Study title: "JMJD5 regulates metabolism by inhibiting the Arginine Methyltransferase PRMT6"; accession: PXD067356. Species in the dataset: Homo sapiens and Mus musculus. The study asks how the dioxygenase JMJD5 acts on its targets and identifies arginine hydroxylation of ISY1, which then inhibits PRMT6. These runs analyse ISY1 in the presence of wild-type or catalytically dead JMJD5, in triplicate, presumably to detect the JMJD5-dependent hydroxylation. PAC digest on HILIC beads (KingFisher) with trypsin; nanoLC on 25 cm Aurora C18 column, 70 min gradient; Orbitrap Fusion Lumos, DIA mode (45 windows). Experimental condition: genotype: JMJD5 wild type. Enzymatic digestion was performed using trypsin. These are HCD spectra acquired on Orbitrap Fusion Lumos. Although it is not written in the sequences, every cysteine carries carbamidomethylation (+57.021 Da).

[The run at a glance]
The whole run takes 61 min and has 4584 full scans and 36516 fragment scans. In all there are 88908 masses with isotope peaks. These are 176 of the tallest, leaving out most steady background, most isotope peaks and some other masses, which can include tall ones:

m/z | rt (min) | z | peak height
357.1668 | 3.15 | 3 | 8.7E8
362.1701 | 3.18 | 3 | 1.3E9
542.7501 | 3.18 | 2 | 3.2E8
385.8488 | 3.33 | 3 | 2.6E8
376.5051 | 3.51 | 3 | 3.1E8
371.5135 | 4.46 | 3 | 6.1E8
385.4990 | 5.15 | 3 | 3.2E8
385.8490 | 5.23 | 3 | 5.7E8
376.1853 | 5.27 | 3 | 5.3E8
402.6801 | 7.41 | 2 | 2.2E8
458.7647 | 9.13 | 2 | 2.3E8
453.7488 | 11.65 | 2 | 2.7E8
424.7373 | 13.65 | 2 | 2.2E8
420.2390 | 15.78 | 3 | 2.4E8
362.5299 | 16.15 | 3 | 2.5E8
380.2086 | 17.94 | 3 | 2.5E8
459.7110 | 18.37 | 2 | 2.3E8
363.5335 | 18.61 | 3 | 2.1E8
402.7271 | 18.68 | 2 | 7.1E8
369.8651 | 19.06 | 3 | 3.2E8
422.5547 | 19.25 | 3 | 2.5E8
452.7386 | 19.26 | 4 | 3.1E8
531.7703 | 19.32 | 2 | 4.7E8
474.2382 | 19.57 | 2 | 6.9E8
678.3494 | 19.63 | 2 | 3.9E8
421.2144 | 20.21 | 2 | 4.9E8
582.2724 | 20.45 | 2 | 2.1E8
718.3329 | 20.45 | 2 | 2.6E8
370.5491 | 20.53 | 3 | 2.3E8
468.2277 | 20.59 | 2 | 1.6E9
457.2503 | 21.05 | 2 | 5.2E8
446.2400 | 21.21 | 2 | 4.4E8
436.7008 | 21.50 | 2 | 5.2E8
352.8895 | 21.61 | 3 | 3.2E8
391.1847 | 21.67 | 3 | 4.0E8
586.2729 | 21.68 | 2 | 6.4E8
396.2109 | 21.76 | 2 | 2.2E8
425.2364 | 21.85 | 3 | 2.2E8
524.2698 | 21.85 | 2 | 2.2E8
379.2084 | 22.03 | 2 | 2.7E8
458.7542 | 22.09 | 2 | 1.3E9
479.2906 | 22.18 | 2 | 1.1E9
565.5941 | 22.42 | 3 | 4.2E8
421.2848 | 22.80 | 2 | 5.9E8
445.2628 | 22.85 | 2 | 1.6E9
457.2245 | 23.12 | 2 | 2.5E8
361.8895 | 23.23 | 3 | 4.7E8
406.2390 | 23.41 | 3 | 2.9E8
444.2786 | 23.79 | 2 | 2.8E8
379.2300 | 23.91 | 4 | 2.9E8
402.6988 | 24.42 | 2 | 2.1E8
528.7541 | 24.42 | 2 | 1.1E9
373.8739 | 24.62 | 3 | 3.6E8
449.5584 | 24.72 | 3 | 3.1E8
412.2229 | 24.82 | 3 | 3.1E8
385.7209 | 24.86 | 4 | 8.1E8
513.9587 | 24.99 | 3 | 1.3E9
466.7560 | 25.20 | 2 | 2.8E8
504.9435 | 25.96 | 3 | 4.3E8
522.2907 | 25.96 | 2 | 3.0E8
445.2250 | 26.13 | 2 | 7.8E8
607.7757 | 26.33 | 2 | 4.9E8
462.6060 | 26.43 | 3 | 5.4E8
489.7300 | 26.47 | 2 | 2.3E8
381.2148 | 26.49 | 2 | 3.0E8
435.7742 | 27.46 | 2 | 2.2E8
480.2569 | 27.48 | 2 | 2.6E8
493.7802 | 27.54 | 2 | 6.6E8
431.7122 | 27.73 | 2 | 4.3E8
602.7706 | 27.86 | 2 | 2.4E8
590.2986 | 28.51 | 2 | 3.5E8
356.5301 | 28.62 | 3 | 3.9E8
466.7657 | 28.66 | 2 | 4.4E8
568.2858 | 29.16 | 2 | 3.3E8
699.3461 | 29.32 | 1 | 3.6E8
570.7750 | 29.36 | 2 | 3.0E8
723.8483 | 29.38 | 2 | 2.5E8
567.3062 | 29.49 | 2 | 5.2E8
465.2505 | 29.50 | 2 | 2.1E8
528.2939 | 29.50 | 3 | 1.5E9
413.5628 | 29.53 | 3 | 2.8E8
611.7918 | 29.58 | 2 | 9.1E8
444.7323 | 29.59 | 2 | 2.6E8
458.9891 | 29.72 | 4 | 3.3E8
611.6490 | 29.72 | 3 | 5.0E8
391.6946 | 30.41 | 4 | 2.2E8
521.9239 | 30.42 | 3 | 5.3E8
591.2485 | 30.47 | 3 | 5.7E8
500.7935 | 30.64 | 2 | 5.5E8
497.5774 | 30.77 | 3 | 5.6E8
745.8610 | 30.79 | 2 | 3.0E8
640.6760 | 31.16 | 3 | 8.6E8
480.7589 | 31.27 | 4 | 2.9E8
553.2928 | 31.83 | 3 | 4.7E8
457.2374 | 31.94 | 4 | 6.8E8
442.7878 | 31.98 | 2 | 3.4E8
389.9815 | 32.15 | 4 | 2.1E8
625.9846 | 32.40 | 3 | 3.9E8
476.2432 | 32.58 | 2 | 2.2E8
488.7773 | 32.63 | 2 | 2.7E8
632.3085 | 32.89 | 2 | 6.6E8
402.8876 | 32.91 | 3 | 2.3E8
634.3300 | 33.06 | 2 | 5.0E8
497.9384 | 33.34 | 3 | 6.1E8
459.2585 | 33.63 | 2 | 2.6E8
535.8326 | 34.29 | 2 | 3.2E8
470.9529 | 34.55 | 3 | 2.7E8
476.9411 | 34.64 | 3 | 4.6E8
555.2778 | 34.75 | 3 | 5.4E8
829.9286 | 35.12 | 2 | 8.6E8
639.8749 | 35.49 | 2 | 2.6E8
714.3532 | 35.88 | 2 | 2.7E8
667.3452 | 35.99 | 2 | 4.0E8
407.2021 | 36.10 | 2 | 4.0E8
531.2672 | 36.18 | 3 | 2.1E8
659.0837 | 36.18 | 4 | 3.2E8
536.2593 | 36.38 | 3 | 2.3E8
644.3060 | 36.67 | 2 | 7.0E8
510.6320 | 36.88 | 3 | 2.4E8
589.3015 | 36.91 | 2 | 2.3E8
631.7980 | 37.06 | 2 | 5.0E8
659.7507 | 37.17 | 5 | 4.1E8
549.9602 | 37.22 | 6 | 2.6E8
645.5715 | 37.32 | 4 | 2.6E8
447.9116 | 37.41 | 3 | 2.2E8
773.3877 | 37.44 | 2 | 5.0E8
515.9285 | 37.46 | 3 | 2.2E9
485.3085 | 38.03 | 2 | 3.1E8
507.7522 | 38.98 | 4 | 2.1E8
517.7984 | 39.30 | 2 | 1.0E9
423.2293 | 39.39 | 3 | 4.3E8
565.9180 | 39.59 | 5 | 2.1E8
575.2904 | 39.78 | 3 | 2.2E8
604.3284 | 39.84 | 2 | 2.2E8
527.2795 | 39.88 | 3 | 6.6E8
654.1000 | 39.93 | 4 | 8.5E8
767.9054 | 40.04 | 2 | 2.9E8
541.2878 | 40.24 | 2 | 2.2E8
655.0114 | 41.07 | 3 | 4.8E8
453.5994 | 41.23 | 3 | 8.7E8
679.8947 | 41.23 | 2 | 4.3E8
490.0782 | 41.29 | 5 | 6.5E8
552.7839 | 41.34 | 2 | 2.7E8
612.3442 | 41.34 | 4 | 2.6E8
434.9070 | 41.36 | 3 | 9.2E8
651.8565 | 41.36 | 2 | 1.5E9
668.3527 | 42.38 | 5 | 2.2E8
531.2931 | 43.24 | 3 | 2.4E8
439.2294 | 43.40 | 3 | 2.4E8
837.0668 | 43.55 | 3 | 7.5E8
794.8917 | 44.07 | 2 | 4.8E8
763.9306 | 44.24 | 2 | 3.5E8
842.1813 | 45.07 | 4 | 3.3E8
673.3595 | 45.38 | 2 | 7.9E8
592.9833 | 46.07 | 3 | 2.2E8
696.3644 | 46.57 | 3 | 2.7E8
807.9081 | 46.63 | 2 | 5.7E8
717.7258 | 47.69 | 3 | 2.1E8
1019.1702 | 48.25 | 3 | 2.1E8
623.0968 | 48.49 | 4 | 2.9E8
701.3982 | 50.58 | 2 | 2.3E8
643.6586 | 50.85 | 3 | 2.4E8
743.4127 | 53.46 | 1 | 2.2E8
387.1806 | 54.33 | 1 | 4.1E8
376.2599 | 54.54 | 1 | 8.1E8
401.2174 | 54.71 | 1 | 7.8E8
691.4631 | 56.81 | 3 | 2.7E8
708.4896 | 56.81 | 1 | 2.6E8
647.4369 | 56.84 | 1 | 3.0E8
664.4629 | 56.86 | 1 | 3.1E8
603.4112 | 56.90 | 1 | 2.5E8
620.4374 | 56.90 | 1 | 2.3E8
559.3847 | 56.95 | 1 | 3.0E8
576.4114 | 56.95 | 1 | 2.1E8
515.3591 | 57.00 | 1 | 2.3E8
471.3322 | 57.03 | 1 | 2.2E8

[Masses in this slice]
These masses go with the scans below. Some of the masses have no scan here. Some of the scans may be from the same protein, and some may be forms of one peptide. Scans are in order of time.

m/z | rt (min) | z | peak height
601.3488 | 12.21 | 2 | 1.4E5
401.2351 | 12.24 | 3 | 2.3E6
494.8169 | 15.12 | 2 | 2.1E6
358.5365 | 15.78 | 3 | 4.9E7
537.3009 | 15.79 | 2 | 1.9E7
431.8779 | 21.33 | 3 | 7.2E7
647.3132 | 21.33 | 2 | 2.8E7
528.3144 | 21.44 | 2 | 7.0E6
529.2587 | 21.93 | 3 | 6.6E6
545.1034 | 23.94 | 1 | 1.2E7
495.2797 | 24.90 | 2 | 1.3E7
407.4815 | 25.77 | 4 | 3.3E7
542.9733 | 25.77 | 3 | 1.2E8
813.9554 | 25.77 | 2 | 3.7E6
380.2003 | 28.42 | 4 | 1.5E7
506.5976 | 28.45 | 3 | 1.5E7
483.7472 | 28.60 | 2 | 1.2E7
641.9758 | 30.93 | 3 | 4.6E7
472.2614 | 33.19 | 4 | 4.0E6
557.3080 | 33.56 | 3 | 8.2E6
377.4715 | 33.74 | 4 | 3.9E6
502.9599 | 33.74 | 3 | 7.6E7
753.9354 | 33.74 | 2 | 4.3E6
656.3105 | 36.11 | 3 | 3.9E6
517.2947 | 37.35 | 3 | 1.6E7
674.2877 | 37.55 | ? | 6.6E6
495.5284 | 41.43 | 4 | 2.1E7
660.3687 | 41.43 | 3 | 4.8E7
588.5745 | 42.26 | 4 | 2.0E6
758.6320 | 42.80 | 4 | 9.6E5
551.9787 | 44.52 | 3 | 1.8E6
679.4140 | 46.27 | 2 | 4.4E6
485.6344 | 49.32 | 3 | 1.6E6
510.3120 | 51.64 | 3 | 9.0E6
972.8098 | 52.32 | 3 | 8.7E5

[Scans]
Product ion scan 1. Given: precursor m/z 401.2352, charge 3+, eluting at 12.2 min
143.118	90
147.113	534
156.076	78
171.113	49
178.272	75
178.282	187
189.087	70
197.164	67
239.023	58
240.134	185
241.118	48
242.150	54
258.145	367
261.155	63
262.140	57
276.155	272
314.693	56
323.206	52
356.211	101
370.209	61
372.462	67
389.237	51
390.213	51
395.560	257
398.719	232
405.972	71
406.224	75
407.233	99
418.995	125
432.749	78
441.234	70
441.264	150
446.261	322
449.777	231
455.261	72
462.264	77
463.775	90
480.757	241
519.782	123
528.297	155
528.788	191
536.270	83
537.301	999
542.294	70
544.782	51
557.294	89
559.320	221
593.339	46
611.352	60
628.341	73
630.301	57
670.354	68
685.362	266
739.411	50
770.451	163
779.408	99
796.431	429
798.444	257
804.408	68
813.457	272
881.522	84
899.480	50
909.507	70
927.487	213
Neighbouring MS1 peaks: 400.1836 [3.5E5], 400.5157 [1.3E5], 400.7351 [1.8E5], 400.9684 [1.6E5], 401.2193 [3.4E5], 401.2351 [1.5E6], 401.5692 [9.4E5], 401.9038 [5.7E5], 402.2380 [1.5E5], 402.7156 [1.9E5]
Suggested sequence: KLRETQGIEK, probability 0.99
Identified fragments: 537.301 y9++, 147.113 y1+, 796.431 b7-NH3+, 258.145 y2-H2O+, 446.261 y4+, 813.457 b7+, 276.155 y2+, 395.560 precursor-NH3+++, 480.757 y8++, 398.719 b7-NH3++, 528.788 y9-NH3++, 528.297 b9++, 519.782 b9-NH3++, 407.233 b7++, 143.118 internal-GI-CO, 463.775 b8++, 557.294 y5-NH3+, 455.261 b8-NH3++, 909.507 b8-NH3+, 804.408 y7+, 370.209 b6-NH3++, 611.352 b5-NH3+, 314.693 b5++, 389.237 y3+, 739.411 b6-NH3+, 171.113 internal-GI

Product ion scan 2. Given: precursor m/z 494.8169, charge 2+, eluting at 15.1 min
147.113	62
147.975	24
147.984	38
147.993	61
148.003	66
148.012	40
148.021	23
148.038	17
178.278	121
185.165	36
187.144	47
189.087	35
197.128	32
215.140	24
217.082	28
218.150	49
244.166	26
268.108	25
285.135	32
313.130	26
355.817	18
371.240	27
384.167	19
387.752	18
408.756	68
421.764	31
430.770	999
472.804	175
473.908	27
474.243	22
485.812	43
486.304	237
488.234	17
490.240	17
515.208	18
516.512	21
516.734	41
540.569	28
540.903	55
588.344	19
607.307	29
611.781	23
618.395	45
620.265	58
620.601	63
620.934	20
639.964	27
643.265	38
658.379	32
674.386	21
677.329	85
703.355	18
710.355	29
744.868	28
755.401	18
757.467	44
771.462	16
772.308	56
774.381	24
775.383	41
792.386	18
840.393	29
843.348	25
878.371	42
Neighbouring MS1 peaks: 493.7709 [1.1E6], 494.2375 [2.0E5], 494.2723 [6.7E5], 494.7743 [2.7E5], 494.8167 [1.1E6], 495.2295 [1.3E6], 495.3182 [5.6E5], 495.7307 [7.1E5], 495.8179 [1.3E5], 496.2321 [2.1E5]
Suggested sequence: TLRITTRK, probability 0.75
Identified fragments: 486.304 precursor-NH3++, 147.113 y1+, 187.144 a2+, 618.395 y5+, 757.467 y6-NH3+, 485.812 precursor-H2O++, 197.128 b2-H2O+, 421.764 b7++, 371.240 b3+, 215.140 b2+, 387.752 y6++

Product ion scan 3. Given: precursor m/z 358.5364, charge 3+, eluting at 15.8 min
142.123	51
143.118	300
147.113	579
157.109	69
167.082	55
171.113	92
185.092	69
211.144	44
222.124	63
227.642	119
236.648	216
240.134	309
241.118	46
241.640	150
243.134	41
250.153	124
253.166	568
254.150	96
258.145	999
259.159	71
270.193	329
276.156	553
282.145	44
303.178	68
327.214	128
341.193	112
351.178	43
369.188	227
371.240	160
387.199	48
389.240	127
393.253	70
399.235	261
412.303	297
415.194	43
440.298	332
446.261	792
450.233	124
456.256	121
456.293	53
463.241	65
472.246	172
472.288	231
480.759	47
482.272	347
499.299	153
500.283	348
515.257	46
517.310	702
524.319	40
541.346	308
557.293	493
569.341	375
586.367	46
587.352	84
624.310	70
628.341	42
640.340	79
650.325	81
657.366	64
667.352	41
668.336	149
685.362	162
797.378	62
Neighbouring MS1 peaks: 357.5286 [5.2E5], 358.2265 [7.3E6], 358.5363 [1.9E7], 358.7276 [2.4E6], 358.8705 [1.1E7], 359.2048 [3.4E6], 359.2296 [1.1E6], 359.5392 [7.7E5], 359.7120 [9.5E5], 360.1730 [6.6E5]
Relative to scan 1, this peptide measures about 128.10 Da lighter. The peaks in common include scan 1's y1+, y2+, y3+, y4+ and y8++. Moved by the same mass: that scan's b7+ to 685.362 (b6+ here).
Suggested sequence: LRETQGIEK, probability 0.99
Identified fragments: 258.145 y2-H2O+, 446.261 y4+, 147.113 y1+, 253.166 b2-NH3+, 276.156 y2+, 557.293 y5-NH3+, 500.283 b4+, 482.272 b4-H2O+, 270.193 b2+, 143.118 internal-GI-CO, 399.235 b3+, 472.288 a4+, 369.188 internal-RET-H2O, 472.246 y8-NH3++, 685.362 b6+, 371.240 a3+, 241.640 b4-H2O++, 668.336 b6-NH3+, 389.240 y3+, 171.113 internal-GI, 657.366 a6+, 387.199 internal-RET, 480.759 y8++, 515.257 internal-RETQ, 628.341 b5+, 667.352 b6-H2O+, 243.134 internal-IE

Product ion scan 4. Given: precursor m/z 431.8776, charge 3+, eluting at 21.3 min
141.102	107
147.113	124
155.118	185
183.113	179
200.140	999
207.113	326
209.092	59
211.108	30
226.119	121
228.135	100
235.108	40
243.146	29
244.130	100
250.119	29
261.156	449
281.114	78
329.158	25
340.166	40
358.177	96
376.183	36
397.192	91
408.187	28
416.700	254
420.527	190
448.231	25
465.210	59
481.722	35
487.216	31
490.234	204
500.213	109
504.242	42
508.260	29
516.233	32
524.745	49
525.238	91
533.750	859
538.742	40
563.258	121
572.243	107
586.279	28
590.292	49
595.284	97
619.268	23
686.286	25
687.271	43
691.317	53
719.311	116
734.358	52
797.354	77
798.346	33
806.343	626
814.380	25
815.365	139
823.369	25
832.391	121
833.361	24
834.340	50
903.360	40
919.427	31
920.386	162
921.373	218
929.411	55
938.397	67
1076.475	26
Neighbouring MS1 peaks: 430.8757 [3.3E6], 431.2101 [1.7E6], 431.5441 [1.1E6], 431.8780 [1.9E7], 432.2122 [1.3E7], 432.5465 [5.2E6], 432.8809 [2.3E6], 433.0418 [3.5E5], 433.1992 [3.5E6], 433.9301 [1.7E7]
Suggested sequence: NISFGRDQDNK, probability 0.99
Identified fragments: 200.140 a2+, 533.750 y9++, 261.156 y2+, 207.113 internal-SF-CO, 416.700 y7++, 490.234 y8++, 815.365 y7-NH3+, 147.113 y1+, 832.391 y7+, 228.135 b2+, 244.130 y2-NH3+, 358.177 y3-H2O+, 525.238 y9-NH3++, 524.745 y9-H2O++, 590.292 y10++, 504.242 y4+, 235.108 internal-SF, 376.183 y3+, 481.722 y8-NH3++, 487.216 y4-NH3+, 211.108 b2-NH3+, 243.146 y2-H2O+, 408.187 y7-NH3++, 329.158 internal-GRD, 814.380 y7-H2O+, 448.231 internal-SFGR, 619.268 y5+

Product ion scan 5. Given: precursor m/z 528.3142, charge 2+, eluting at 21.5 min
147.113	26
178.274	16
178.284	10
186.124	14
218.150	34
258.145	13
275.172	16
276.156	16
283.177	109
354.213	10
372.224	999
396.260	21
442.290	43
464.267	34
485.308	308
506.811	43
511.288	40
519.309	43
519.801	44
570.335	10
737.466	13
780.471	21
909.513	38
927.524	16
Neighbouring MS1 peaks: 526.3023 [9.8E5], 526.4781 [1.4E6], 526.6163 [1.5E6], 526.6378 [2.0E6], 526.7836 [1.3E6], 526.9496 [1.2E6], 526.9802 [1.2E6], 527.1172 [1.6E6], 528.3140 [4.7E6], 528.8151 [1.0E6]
Suggested sequence: (+43.01)-ELRKPLEK, probability 0.35
Identified fragments: 519.801 precursor-NH3++, 519.309 precursor-H2O++, 442.290 y7++, 909.513 b7+, 147.113 y1+, 780.471 b6+, 276.156 y2+, 258.145 a2+, 570.335 b4+

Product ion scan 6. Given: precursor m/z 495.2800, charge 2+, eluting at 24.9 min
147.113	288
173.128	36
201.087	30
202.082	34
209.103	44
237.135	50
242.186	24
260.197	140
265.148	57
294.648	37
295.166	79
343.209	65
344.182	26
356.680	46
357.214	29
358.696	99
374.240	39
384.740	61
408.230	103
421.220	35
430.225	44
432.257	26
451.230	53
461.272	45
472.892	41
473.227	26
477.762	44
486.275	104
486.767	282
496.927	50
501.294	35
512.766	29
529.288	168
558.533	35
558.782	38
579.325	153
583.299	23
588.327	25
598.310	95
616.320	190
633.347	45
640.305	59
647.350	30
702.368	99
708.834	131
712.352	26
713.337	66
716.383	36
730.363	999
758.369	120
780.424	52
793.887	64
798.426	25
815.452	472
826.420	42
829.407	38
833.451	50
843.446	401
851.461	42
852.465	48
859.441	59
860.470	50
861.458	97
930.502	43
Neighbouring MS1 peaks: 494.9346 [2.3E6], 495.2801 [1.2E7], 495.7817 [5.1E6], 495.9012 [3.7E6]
Suggested sequence: RSVWSNLK, probability 0.99
Identified fragments: 730.363 b6+, 815.452 a7+, 843.446 b7+, 147.113 y1+, 486.767 precursor-NH3++, 616.320 b5+, 529.288 b4+, 260.197 y2+, 486.275 precursor-H2O++, 702.368 a6+, 598.310 b5-H2O+, 713.337 b6-NH3+, 343.209 b3+, 265.148 b4++, 833.451 y7+, 356.680 b6-H2O++, 461.272 y4+, 826.420 b7-NH3+, 374.240 y3+, 501.294 a4+, 202.082 internal-SN, 647.350 y5+, 357.214 y3-NH3+, 712.352 b6-H2O+, 588.327 a5+, 242.186 y2-H2O+

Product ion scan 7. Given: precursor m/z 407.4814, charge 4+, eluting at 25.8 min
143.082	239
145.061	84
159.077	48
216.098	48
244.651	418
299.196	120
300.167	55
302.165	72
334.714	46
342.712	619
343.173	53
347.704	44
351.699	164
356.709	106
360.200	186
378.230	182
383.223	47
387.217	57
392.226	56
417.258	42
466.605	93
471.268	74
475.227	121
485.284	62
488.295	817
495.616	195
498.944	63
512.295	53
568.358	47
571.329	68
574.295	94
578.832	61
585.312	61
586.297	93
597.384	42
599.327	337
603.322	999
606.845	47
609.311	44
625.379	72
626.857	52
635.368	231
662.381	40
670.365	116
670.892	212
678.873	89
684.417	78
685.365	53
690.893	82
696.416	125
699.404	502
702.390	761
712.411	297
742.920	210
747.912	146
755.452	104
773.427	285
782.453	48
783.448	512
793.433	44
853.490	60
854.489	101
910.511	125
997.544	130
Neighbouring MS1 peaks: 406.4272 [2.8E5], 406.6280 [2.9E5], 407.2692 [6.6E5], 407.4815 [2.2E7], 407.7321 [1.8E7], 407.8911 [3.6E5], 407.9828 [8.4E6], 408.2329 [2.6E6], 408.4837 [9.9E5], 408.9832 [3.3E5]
Suggested sequence: AASGALRNLAVDARNK, probability 0.99
Identified fragments: 603.322 y5+, 488.295 y4+, 702.390 y6+, 699.404 y13++, 244.651 y4++, 773.427 y7+, 143.082 b2+, 635.368 y11++, 670.892 y12++, 742.920 y14++, 495.616 y14+++, 351.699 y6++, 854.489 b9+, 466.605 y13+++, 586.297 y5-NH3+, 145.061 internal-SG, 690.893 y13-NH3++, 471.268 y4-NH3+, 302.165 y5++, 585.312 y5-H2O+, 578.832 y10++, 387.217 y7++, 685.365 y6-NH3+, 343.173 internal-DAR, 626.857 y11-NH3++, 216.098 internal-ASG, 159.077 internal-AS, 417.258 y3+, 662.381 y12-NH3++

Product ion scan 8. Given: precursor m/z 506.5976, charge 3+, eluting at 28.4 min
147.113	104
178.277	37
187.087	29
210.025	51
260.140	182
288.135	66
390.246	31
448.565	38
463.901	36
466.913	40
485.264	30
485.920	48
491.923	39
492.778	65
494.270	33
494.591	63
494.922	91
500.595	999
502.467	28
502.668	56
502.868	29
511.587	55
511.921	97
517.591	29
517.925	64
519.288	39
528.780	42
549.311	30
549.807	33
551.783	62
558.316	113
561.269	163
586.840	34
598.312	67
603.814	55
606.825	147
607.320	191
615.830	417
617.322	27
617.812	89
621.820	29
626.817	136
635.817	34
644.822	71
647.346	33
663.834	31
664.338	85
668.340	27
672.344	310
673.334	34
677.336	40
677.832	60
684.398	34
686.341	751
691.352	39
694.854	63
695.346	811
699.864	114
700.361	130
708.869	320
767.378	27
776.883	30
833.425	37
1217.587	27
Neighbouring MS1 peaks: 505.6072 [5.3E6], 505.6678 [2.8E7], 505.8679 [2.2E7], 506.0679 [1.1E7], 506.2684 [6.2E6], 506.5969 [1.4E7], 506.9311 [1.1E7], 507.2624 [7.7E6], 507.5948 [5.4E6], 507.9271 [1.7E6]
Suggested sequence: TWDRFQMRIHK, probability 0.99
Identified fragments: 500.595 precursor-H2O+++, 686.341 b10++, 615.830 y9++, 708.869 y10++, 607.320 y9-NH3++, 260.140 a2+, 561.269 b8++, 606.825 y9-H2O++, 700.361 y10-NH3++, 699.864 y10-H2O++, 558.316 y8++, 147.113 y1+, 617.812 b9++, 288.135 b2+, 677.832 b10-NH3++, 677.336 b10-H2O++, 684.398 y5+, 549.807 y8-NH3++, 1217.587 b9-NH3+

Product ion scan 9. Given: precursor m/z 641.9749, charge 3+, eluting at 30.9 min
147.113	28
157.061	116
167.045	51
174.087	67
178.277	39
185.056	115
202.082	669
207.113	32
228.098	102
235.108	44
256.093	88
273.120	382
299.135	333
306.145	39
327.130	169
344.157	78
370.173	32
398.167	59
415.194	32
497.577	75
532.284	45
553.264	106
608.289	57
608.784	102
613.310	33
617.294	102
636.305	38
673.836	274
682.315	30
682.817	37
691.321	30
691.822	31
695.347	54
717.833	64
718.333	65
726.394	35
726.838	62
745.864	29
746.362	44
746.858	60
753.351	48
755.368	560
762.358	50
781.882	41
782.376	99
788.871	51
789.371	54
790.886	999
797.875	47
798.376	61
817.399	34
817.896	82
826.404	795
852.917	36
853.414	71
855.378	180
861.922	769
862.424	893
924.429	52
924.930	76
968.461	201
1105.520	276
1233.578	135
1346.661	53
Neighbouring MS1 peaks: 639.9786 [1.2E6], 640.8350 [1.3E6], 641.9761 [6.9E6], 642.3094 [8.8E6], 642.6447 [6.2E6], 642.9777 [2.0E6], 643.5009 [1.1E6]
Suggested sequence: SNAAAYLQHLCYRNDK, probability 0.99
Identified fragments: 790.886 y12++, 862.424 y14++ isotope, 826.404 y13++, 861.922 y14++, 202.082 b2+, 755.368 y11++, 273.120 b3+, 1105.520 y8+, 673.836 y10++, 968.461 y7+, 855.378 y6+, 327.130 b4-NH3+, 1233.578 y9+, 185.056 b2-NH3+, 553.264 y8++, 617.294 y9++, 608.784 y9-NH3++, 782.376 y12-NH3++, 256.093 b3-NH3+, 817.896 y13-NH3++, 344.157 b4+, 853.414 y14-NH3++, 174.087 a2+, 746.858 y11-NH3++, 398.167 b5-NH3+, 608.289 y9-H2O++, 695.347 y5+, 1346.661 y10+, 532.284 y4+, 746.362 y11-H2O++, 235.108 internal-AY, 781.882 y12-H2O++, 306.145 internal-AAY, 636.305 precursor-NH3+++, 852.917 y14-H2O++, 817.399 y13-H2O++, 415.194 b5+, 207.113 internal-AY-CO, 147.113 y1+

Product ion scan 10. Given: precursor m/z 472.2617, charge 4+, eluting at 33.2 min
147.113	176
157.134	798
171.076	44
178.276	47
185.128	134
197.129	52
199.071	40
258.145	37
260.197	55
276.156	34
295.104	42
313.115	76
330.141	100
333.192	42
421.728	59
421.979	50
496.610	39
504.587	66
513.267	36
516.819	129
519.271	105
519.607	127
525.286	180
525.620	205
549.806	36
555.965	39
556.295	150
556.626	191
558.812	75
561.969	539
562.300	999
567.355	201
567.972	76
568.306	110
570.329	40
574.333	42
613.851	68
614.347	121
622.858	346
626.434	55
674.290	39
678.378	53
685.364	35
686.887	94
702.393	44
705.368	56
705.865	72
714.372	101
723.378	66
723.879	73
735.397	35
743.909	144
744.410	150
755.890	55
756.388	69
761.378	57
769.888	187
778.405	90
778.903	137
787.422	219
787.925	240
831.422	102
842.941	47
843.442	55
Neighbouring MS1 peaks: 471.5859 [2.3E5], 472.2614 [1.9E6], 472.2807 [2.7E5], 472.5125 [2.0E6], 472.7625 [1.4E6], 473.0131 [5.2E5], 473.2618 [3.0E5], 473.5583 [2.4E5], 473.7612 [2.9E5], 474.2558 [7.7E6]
Suggested sequence: AIQSNQPDRALRFLEK, probability 0.99
Identified fragments: 157.134 a2+, 622.858 y10++, 787.925 y13++ isotope, 787.422 y13++, 525.620 y13+++ isotope, 525.286 y13+++, 147.113 y1+, 744.410 y12++ isotope, 743.909 y12++, 185.128 b2+, 516.819 y8++, 614.347 y10-NH3++, 568.306 y14+++ isotope, 330.141 internal-QSN, 686.887 y11++, 567.972 y14+++, 613.851 y10-H2O++, 843.442 y14-NH3++ isotope, 678.378 y11-NH3++, 842.941 y14-NH3++, 574.333 y9++, 258.145 y2-H2O+, 735.397 y12-NH3++, 276.156 y2+

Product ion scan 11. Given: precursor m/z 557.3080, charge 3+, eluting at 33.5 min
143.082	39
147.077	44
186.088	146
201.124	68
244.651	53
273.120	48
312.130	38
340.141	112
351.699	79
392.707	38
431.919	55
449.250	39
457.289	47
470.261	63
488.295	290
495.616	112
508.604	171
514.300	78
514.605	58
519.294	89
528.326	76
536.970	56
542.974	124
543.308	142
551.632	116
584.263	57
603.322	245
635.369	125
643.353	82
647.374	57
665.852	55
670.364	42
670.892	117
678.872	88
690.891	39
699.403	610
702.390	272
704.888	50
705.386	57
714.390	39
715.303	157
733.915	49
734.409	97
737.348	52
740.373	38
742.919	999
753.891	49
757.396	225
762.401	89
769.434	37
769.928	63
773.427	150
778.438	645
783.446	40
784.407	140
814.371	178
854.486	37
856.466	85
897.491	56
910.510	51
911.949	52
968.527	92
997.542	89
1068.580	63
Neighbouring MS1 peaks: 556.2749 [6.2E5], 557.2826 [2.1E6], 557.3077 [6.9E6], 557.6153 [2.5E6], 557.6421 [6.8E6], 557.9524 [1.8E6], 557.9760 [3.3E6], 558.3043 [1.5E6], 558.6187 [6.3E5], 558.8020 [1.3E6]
Against scan 7, this peptide measures about 43.01 Da heavier. Recurring here: scan 7's y6+, y6++, y7+, y11++, y12++, y13++, y14++ and y14+++. Shifted by that mass: scan 7's b2+ to 186.088, b9+ to 897.491.
Suggested sequence: (+43.01)-AASGALRNLAVDARNK, probability 0.80
Identified fragments: 742.919 y14++, 778.438 y15++, 699.403 y13++, 488.295 y4+, 702.390 y6+, 603.322 y5+, 773.427 y7+, 186.088 b2+, 784.407 b8+, 635.369 y11++, 670.892 y12++, 551.632 precursor-NH3+++, 495.616 y14+++, 734.409 y14-NH3++, 968.527 b10+, 519.294 y15+++, 762.401 b15++, 351.699 y6++, 769.928 y15-NH3++, 705.386 b14++, 897.491 b9+, 244.651 y4++, 753.891 b15-NH3++, 733.915 y14-H2O++, 273.120 b3+, 670.364 b7+, 690.891 y13-NH3++, 449.250 b9++, 312.130 b4-H2O+, 392.707 b8++, 769.434 y15-H2O++

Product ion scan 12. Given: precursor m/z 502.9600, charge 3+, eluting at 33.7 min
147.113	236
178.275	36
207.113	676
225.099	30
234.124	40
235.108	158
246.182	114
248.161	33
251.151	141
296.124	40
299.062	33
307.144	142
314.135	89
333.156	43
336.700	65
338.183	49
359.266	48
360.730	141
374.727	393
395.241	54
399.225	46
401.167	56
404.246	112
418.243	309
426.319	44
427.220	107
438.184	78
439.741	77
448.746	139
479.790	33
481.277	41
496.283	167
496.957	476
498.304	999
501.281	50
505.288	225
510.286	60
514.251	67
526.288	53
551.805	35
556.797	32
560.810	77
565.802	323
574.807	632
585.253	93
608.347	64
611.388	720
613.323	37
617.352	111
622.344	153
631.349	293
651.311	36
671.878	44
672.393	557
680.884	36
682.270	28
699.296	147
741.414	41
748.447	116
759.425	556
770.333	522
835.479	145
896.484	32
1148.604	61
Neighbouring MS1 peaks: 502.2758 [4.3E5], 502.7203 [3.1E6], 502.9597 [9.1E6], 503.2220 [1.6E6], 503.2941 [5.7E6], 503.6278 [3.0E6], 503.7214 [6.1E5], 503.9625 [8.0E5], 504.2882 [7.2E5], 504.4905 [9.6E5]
Suggested sequence: RLIDLHSPSEIVK, probability 0.99
Identified fragments: 498.304 b4+, 611.388 b5+, 574.807 b10++, 672.393 y6+, 759.425 y7+, 496.957 precursor-H2O+++, 374.727 b6++, 565.802 b10-H2O++, 418.243 b7++, 631.349 b11++, 147.113 y1+, 505.288 y9++, 496.283 y9-H2O++, 622.344 b11-H2O++, 835.479 b7+, 251.151 internal-LH, 448.746 y8++, 748.447 b6+, 246.182 y2+, 427.220 internal-PSEI, 314.135 internal-PSE, 439.741 y8-H2O++, 336.700 y6++, 1148.604 b10+, 510.286 b9++, 401.167 internal-SPSE, 526.288 internal-PSEIV, 501.281 b9-H2O++, 338.183 internal-LHS, 359.266 y3+, 671.878 b12-H2O++, 741.414 y7-H2O+, 481.277 b4-NH3+, 296.124 internal-PSE-H2O, 680.884 b12++, 896.484 y8+, 225.099 internal-HS
Likely co-fragmented peptide: SFANFMCK, charge 2, m/z 502.72; its peaks: 235.108 b2+, 307.144 y2+, 438.184 y3+, 585.253 y4+, 699.296 y5+, 770.333 y6+

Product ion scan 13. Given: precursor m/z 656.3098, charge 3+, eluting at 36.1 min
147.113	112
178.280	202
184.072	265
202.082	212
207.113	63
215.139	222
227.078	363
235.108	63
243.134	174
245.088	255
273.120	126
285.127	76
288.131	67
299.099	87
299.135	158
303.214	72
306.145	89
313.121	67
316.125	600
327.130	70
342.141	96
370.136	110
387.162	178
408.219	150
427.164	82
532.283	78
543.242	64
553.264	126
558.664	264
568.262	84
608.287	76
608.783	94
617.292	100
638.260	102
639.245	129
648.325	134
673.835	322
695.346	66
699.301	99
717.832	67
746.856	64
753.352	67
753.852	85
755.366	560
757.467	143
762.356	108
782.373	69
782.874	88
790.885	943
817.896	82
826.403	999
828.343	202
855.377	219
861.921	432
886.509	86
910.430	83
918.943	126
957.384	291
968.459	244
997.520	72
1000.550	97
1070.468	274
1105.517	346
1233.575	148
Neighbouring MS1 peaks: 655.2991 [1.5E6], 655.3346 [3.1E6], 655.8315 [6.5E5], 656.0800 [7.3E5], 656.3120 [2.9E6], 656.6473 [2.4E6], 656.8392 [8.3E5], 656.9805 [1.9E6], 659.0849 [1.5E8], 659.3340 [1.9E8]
Relative to scan 9, this peptide measures about 43.00 Da heavier. Recurring here: that scan's y8++, y9+, y9++, y10++, y11++, y12++, y13++ and y14++. Shifted by that mass: that scan's b2+ to 245.088, b3+ to 316.125, b4+ to 387.162.
Suggested sequence: (+43.01)-SNAAAYLQHLCYRNDK, probability 0.90
Identified fragments: 826.403 y13++, 790.885 y12++, 316.125 b3+, 755.366 y11++, 861.921 y14++, 227.078 b2-H2O+, 1105.517 y8+, 673.835 y10++, 245.088 b2+, 968.459 y7+, 855.377 y6+, 387.162 b4+, 1233.575 y9+, 918.943 y15++, 553.264 y8++, 147.113 y1+, 370.136 b4-NH3+, 617.292 y9++, 608.783 y9-NH3++, 306.145 internal-AAY, 782.874 y12-NH3++ isotope, 299.099 b3-NH3+, 910.430 y15-NH3++, 817.896 y13-NH3++, 532.283 y4+, 608.287 y9-H2O++, 782.373 y12-NH3++, 288.131 a3+, 695.346 y5+, 746.856 y11-NH3++, 207.113 internal-AY-CO, 235.108 internal-AY

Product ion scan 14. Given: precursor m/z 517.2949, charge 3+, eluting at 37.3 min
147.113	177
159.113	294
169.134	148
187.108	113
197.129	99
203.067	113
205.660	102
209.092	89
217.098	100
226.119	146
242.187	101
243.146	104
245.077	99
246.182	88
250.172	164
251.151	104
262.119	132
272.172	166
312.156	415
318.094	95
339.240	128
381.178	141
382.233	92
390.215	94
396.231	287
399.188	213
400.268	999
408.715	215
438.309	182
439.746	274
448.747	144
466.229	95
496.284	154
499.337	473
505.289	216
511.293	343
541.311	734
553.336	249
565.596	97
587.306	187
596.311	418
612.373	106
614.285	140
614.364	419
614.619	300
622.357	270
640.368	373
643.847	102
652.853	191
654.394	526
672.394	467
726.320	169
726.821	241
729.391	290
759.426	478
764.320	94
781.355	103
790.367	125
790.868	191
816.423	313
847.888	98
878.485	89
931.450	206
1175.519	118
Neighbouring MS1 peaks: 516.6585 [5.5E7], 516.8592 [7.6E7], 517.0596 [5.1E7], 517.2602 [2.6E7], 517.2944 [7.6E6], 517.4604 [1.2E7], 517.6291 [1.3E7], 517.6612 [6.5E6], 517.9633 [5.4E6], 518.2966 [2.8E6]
Against scan 12, the neutral mass is about 43.00 Da heavier. Shared peaks include that scan's y1+, y2+, y6+, y7+, y8++ and y9++. Shifted by that mass, divided by the ion's charge: scan 12's b4+ to 541.311, b5+ to 654.394, b6++ to 396.231, b7+ to 878.485, b7++ to 439.746.
Suggested sequence: (+43.01)-RLIDLHSPSEIVK, probability 0.65
Identified fragments: 541.311 b4+, 654.394 b5+, 759.426 y7+, 672.394 y6+, 596.311 b10++, 511.293 precursor-H2O+++, 396.231 b6++, 439.746 b7++, 505.289 y9++, 652.853 b11++, 587.306 b10-H2O++, 147.113 y1+, 496.284 y9-H2O++, 448.747 y8++, 643.847 b11-H2O++, 878.485 b7+, 246.182 y2+

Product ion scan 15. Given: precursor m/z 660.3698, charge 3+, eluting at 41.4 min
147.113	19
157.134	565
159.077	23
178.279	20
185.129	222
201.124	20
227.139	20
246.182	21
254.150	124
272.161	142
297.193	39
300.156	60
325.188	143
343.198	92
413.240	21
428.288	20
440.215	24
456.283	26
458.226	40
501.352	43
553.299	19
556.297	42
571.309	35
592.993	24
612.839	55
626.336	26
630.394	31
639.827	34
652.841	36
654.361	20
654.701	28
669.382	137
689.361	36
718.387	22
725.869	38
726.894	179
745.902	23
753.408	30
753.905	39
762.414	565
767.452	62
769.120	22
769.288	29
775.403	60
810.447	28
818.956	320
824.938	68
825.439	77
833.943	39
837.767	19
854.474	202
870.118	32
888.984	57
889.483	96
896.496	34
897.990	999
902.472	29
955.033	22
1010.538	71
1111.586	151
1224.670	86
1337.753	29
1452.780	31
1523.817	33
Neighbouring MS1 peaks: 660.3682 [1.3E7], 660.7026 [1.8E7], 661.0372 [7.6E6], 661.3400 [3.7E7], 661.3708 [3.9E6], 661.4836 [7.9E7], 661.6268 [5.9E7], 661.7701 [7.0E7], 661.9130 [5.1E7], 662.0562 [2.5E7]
Suggested sequence: ALSAIADLLTNEHERVVK, probability 0.99
Identified fragments: 897.990 y16++, 157.134 a2+, 762.414 y13++, 818.956 y14++, 185.129 b2+, 854.474 y15++, 726.894 y12++, 1111.586 y9+, 325.188 b4-H2O+, 272.161 b3+, 669.382 y11++, 254.150 b3-H2O+, 889.483 y16-NH3++, 343.198 b4+, 1224.670 y10+, 1010.538 y8+, 767.452 y6+, 300.156 internal-IAD, 888.984 y16-H2O++, 612.839 y10++, 501.352 y4+, 556.297 y9++, 458.226 internal-LTNE, 753.905 y13-NH3++, 896.496 y7+, 1523.817 y13+, 630.394 y5+, 1452.780 y12+, 753.408 y13-H2O++, 1337.753 y11+, 654.701 precursor-NH3+++, 810.447 y14-NH3++, 456.283 b5+, 159.077 internal-SA, 718.387 y12-NH3++, 246.182 y2+, 413.240 internal-IADL, 201.124 internal-LS, 428.288 a5+, 654.361 precursor-H2O+++, 147.113 y1+

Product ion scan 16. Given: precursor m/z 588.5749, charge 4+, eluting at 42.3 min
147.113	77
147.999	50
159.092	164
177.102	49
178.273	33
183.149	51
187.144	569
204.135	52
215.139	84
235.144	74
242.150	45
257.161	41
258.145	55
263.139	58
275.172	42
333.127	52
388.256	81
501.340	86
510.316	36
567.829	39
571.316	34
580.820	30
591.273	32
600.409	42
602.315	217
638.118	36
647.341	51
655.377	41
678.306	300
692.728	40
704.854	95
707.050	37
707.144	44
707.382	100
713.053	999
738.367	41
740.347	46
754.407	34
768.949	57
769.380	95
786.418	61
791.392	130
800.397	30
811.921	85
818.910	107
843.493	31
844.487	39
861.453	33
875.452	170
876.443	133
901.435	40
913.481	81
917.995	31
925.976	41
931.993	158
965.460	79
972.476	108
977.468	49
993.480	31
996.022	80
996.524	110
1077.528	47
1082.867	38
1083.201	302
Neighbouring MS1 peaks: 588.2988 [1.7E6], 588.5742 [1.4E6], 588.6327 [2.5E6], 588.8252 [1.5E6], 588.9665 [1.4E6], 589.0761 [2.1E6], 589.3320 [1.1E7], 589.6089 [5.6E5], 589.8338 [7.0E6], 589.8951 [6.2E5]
Suggested sequence: TIPRFYYRLPAEDEVLLQK, probability 0.99
Identified fragments: 713.053 y17+++, 187.144 a2+, 876.443 b14++, 501.340 y4+, 811.921 b13++, 215.139 b2+, 388.256 y3+, 147.113 y1+, 258.145 y2-NH3+, 600.409 y5+, 275.172 y2+, 925.976 b15++, 257.161 y2-H2O+, 754.407 b12++

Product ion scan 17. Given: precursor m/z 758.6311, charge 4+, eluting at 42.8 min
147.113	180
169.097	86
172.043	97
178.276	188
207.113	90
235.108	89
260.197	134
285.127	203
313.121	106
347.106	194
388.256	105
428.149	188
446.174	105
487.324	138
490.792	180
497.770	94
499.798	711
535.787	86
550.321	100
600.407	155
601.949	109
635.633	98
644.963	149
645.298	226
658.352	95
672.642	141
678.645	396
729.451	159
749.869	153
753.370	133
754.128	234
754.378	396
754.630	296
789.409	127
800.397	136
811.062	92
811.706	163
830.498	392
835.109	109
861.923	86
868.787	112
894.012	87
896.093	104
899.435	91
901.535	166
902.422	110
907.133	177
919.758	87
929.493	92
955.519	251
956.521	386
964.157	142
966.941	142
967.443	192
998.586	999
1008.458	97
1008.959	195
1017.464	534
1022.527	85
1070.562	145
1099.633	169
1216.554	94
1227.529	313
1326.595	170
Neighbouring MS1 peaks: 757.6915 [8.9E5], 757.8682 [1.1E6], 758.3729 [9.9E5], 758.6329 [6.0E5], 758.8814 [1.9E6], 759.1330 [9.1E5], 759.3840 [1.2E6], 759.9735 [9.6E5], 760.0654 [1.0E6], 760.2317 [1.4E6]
Suggested sequence: no reliable match

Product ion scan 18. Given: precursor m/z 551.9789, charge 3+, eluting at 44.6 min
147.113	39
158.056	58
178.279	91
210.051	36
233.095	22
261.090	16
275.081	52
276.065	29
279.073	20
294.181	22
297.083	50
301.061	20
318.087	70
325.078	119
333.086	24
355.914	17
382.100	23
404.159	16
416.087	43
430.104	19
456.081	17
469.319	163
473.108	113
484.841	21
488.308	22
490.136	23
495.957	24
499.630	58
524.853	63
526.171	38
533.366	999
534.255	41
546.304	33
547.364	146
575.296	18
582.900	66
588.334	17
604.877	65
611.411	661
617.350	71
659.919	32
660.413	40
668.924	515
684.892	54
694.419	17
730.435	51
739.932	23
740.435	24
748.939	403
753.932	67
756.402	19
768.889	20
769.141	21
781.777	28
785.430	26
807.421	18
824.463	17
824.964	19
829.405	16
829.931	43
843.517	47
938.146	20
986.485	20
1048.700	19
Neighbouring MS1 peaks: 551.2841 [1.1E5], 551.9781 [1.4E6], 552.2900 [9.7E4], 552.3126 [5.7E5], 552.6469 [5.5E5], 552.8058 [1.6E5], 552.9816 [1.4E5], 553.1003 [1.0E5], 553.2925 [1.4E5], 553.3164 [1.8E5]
Suggested sequence: (+43.01)-NCDGVPALVRLLRK, probability 0.60
Identified fragments: 533.366 y9++, 611.411 y11++, 668.924 y12++, 748.939 y13++, 473.108 b4-NH3+, 318.087 b2+, 582.900 y10++, 524.853 y9-NH3++, 158.056 b1+, 499.630 y13+++, 416.087 b3-NH3+, 660.413 y12-NH3++, 147.113 y1+, 546.304 precursor-NH3+++, 659.919 y12-H2O++, 276.065 internal-CD, 740.435 y13-H2O++ isotope, 333.086 internal-CDG, 739.932 y13-H2O++, 490.136 b4+, 484.841 y8++, 301.061 b2-NH3+, 1048.700 y9-NH3+

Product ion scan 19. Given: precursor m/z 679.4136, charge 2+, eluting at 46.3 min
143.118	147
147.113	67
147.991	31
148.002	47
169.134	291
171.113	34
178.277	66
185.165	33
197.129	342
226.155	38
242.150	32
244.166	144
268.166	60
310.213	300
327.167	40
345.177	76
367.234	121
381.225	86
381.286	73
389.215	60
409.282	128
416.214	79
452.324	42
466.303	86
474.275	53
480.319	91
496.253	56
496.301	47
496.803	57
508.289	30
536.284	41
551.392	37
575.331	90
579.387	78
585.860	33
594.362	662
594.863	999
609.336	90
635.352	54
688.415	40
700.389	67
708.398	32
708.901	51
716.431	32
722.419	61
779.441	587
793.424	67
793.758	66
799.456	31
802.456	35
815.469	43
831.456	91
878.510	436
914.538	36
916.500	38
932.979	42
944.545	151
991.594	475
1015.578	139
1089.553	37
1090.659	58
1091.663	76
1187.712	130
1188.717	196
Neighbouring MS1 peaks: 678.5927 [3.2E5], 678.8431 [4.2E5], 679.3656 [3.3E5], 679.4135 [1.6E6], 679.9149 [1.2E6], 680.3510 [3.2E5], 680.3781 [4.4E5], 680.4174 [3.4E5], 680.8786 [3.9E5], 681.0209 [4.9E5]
Suggested sequence: GIPVLVGLLDHPK, probability 0.99
Identified fragments: 594.362 y11++, 779.441 y7+, 991.594 y9+, 878.510 y8+, 197.129 internal-PV, 310.213 internal-IPV, 169.134 internal-PV-CO, 143.118 a2+, 244.166 y2+, 1187.712 y11+, 409.282 internal-PVLV, 367.234 b4+, 480.319 b5+, 609.336 y5+, 466.303 internal-PVLVG, 381.225 y3+, 579.387 b6+, 1091.663 y10+ isotope, 147.113 y1+, 722.419 y6+, 268.166 b3+, 1090.659 y10+, 496.803 y9++ isotope, 496.253 y4+, 496.301 y9++, 452.324 a5+, 226.155 y2-H2O+, 551.392 a6+, 171.113 b2+

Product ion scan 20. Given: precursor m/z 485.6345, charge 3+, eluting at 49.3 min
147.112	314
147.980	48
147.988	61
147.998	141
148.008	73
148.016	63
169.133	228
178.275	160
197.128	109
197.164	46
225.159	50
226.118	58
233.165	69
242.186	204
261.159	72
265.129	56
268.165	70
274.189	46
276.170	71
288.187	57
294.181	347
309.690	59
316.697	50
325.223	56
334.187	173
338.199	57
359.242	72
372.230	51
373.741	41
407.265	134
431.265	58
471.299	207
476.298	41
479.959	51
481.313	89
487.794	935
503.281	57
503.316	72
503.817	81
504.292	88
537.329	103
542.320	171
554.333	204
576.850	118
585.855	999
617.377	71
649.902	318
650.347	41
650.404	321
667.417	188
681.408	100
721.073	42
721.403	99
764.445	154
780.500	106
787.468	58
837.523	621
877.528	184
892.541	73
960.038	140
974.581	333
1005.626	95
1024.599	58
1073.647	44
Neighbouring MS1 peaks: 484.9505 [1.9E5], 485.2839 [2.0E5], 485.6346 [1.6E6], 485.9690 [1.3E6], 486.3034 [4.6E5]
Suggested sequence: (+43.01)-LKPVHGLIFLFK, probability 0.85
Identified fragments: 585.855 y10++, 487.794 y8++, 837.523 y7+, 294.181 y2+, 974.581 y8+, 650.404 y11++ isotope, 649.902 y11++, 147.112 y1+, 169.133 internal-PV-CO, 554.333 y4+, 667.417 y5+, 334.187 internal-PVH, 407.265 y3+, 197.128 internal-PV, 780.500 y6+, 537.329 y9++, 481.313 b4+, 504.292 internal-PVHGL, 261.159 internal-IF, 276.170 y2-H2O+, 617.377 internal-PVHGLI, 268.165 b2-NH3+, 233.165 internal-IF-CO, 309.690 b5++, 431.265 internal-GLIF, 338.199 b6++, 325.223 internal-KPV, 479.959 precursor-NH3+++, 1073.647 y9+

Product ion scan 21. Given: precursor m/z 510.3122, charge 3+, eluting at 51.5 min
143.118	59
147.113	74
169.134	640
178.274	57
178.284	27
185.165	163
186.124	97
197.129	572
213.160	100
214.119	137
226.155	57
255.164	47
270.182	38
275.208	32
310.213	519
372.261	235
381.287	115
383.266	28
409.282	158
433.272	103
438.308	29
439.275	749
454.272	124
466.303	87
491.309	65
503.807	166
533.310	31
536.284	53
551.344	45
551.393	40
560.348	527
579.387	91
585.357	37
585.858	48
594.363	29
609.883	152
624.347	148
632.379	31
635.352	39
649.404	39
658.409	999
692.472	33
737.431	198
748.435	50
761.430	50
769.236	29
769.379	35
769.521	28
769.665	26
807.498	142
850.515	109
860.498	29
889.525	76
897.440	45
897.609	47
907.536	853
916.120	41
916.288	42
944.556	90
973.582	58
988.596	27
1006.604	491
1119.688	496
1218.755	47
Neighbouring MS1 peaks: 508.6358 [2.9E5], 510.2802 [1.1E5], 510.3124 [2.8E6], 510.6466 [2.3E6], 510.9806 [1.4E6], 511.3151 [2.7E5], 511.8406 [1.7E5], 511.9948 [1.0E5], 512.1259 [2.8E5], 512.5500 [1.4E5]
Suggested sequence: (+43.01)-GIPVLVGLLDHPKK, probability 0.70
Identified fragments: 658.409 y12++, 907.536 y8+, 439.275 y12+++, 169.134 internal-PV-CO, 197.129 internal-PV, 560.348 y10++, 310.213 internal-IPV, 1119.688 y10+, 1006.604 y9+, 372.261 y3+, 737.431 y6+, 503.807 y9++, 185.165 internal-VL-CO, 409.282 internal-PVLV, 609.883 y11++, 624.347 y5+, 214.119 b2+, 454.272 y8++, 850.515 y7+, 213.160 internal-VL, 186.124 a2+, 579.387 internal-PVLVGL, 466.303 internal-PVLVG, 889.525 y8-H2O+, 147.113 y1+, 491.309 y4-H2O+, 226.155 internal-PK, 255.164 y4++, 1218.755 y11+, 551.344 y10-H2O++, 649.404 y12-H2O++, 270.182 internal-LVG, 275.208 y2+, 383.266 internal-LVGL, 988.596 y9-H2O+

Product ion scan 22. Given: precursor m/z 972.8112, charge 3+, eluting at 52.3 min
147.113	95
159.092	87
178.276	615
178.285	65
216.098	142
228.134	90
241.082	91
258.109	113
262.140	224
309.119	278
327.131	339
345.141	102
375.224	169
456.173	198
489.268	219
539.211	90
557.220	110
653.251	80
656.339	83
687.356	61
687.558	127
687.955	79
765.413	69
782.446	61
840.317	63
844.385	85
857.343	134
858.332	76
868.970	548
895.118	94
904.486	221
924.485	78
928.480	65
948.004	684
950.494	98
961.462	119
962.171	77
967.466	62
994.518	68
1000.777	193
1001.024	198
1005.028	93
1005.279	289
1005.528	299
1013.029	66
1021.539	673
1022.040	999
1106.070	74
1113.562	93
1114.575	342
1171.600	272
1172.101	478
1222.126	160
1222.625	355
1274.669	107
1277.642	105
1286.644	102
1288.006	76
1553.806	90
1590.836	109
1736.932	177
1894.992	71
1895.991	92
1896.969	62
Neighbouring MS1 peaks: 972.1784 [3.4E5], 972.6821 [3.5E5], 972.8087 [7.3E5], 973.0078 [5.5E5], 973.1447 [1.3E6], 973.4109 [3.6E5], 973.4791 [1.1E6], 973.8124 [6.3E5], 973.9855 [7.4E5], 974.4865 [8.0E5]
Suggested sequence: ESQETNWFSAPSALRVYGQYLNLDK, probability 0.98
Identified fragments: 1022.040 y18++ isotope, 948.004 y17++, 1021.539 y18++, 868.970 y15++, 1172.101 y20++ isotope, 1222.625 y21++ isotope, 1114.575 y19++, 327.131 b3-H2O+, 1171.600 y20++, 262.140 y2+, 904.486 y16++, 489.268 y4+, 456.173 b4-H2O+, 1736.932 y15+, 375.224 y3+, 1222.126 y21++, 216.098 internal-SQ, 857.343 b7-H2O+, 258.109 internal-QE, 557.220 b5-H2O+, 1277.642 y22-H2O++, 345.141 b3+, 1286.644 y22++, 950.494 y8+, 147.113 y1+, 1113.562 y9+, 1895.991 y17+ isotope, 228.134 internal-LN, 159.092 immonium W, 844.385 b15-NH3++, 858.332 b7-NH3+, 1106.070 y19-NH3++, 1894.992 y17+, 765.413 y6+, 1013.029 y18-NH3++

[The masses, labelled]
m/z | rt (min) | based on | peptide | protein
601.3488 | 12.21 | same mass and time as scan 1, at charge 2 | KLRETQGIEK | CTNND1
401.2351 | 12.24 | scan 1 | KLRETQGIEK | CTNND1
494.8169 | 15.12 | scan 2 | TLRITTRK (uncertain) | RPS20, if the peptide is right
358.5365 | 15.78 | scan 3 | LRETQGIEK | CTNND1
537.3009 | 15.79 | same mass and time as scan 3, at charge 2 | LRETQGIEK | CTNND1
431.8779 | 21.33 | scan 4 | NISFGRDQDNK | CTNND1
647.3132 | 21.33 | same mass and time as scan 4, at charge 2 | NISFGRDQDNK | CTNND1
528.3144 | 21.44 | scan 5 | (+43.01)-ELRKPLEK (only a guess) | CTNND1, if the peptide is right
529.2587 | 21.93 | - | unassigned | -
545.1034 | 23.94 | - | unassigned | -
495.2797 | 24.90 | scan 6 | RSVWSNLK | MRPS5
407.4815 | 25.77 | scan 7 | AASGALRNLAVDARNK | CTNND1
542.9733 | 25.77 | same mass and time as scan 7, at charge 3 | AASGALRNLAVDARNK | CTNND1
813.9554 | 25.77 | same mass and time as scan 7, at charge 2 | AASGALRNLAVDARNK | CTNND1
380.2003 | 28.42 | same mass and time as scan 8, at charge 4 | TWDRFQMRIHK | RPS20
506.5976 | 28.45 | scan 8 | TWDRFQMRIHK | RPS20
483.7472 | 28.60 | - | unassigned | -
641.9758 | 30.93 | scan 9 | SNAAAYLQHLCYRNDK | CTNND1
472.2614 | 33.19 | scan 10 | AIQSNQPDRALRFLEK | DNAJB12
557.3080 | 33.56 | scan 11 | (+43.01)-AASGALRNLAVDARNK (uncertain) | CTNND1, if the peptide is right
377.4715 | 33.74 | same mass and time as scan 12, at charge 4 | RLIDLHSPSEIVK | RPS20
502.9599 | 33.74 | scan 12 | RLIDLHSPSEIVK | RPS20
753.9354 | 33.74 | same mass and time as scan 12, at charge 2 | RLIDLHSPSEIVK | RPS20
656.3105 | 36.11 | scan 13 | (+43.01)-SNAAAYLQHLCYRNDK | CTNND1
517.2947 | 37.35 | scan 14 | (+43.01)-RLIDLHSPSEIVK (uncertain) | RPS20, if the peptide is right
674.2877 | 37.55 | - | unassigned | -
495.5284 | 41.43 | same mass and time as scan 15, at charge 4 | ALSAIADLLTNEHERVVK | CTNND1
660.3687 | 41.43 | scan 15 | ALSAIADLLTNEHERVVK | CTNND1
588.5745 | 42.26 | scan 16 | TIPRFYYRLPAEDEVLLQK | PPP2R3C
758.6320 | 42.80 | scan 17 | unassigned | -
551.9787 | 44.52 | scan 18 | (+43.01)-NCDGVPALVRLLRK (uncertain) | CTNND1, if the peptide is right
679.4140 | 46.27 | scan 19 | GIPVLVGLLDHPK | CTNND1
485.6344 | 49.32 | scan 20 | (+43.01)-LKPVHGLIFLFK | UCHL5
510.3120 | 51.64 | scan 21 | (+43.01)-GIPVLVGLLDHPKK (uncertain) | CTNND1, if the peptide is right
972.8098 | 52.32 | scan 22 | ESQETNWFSAPSALRVYGQYLNLDK | PPP2R3C

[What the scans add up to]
- Scans 1, 3, 4, 7, 9, 13, 15 and 19: 7 peptides of Catenin delta-1 (CTNND1, O60716). These scans cover residues 384-399, 409-421, 434-444, 711-744 and 795-804 of its 968 residues. Scans 5, 11, 18 and 21 may belong here too.
- Scans 8 and 12: 2 peptides of Small ribosomal subunit protein uS10 (RPS20, P60866). These scans cover residues 76-99 of its 119 residues. Scans 2 and 14 may belong here too.
- Scans 16 and 22: 2 peptides of Serine/threonine-protein phosphatase 2A regulatory subunit B'' subunit gamma (PPP2R3C, Q969Q6). These scans cover residues 55-73 and 263-287 of its 453 residues.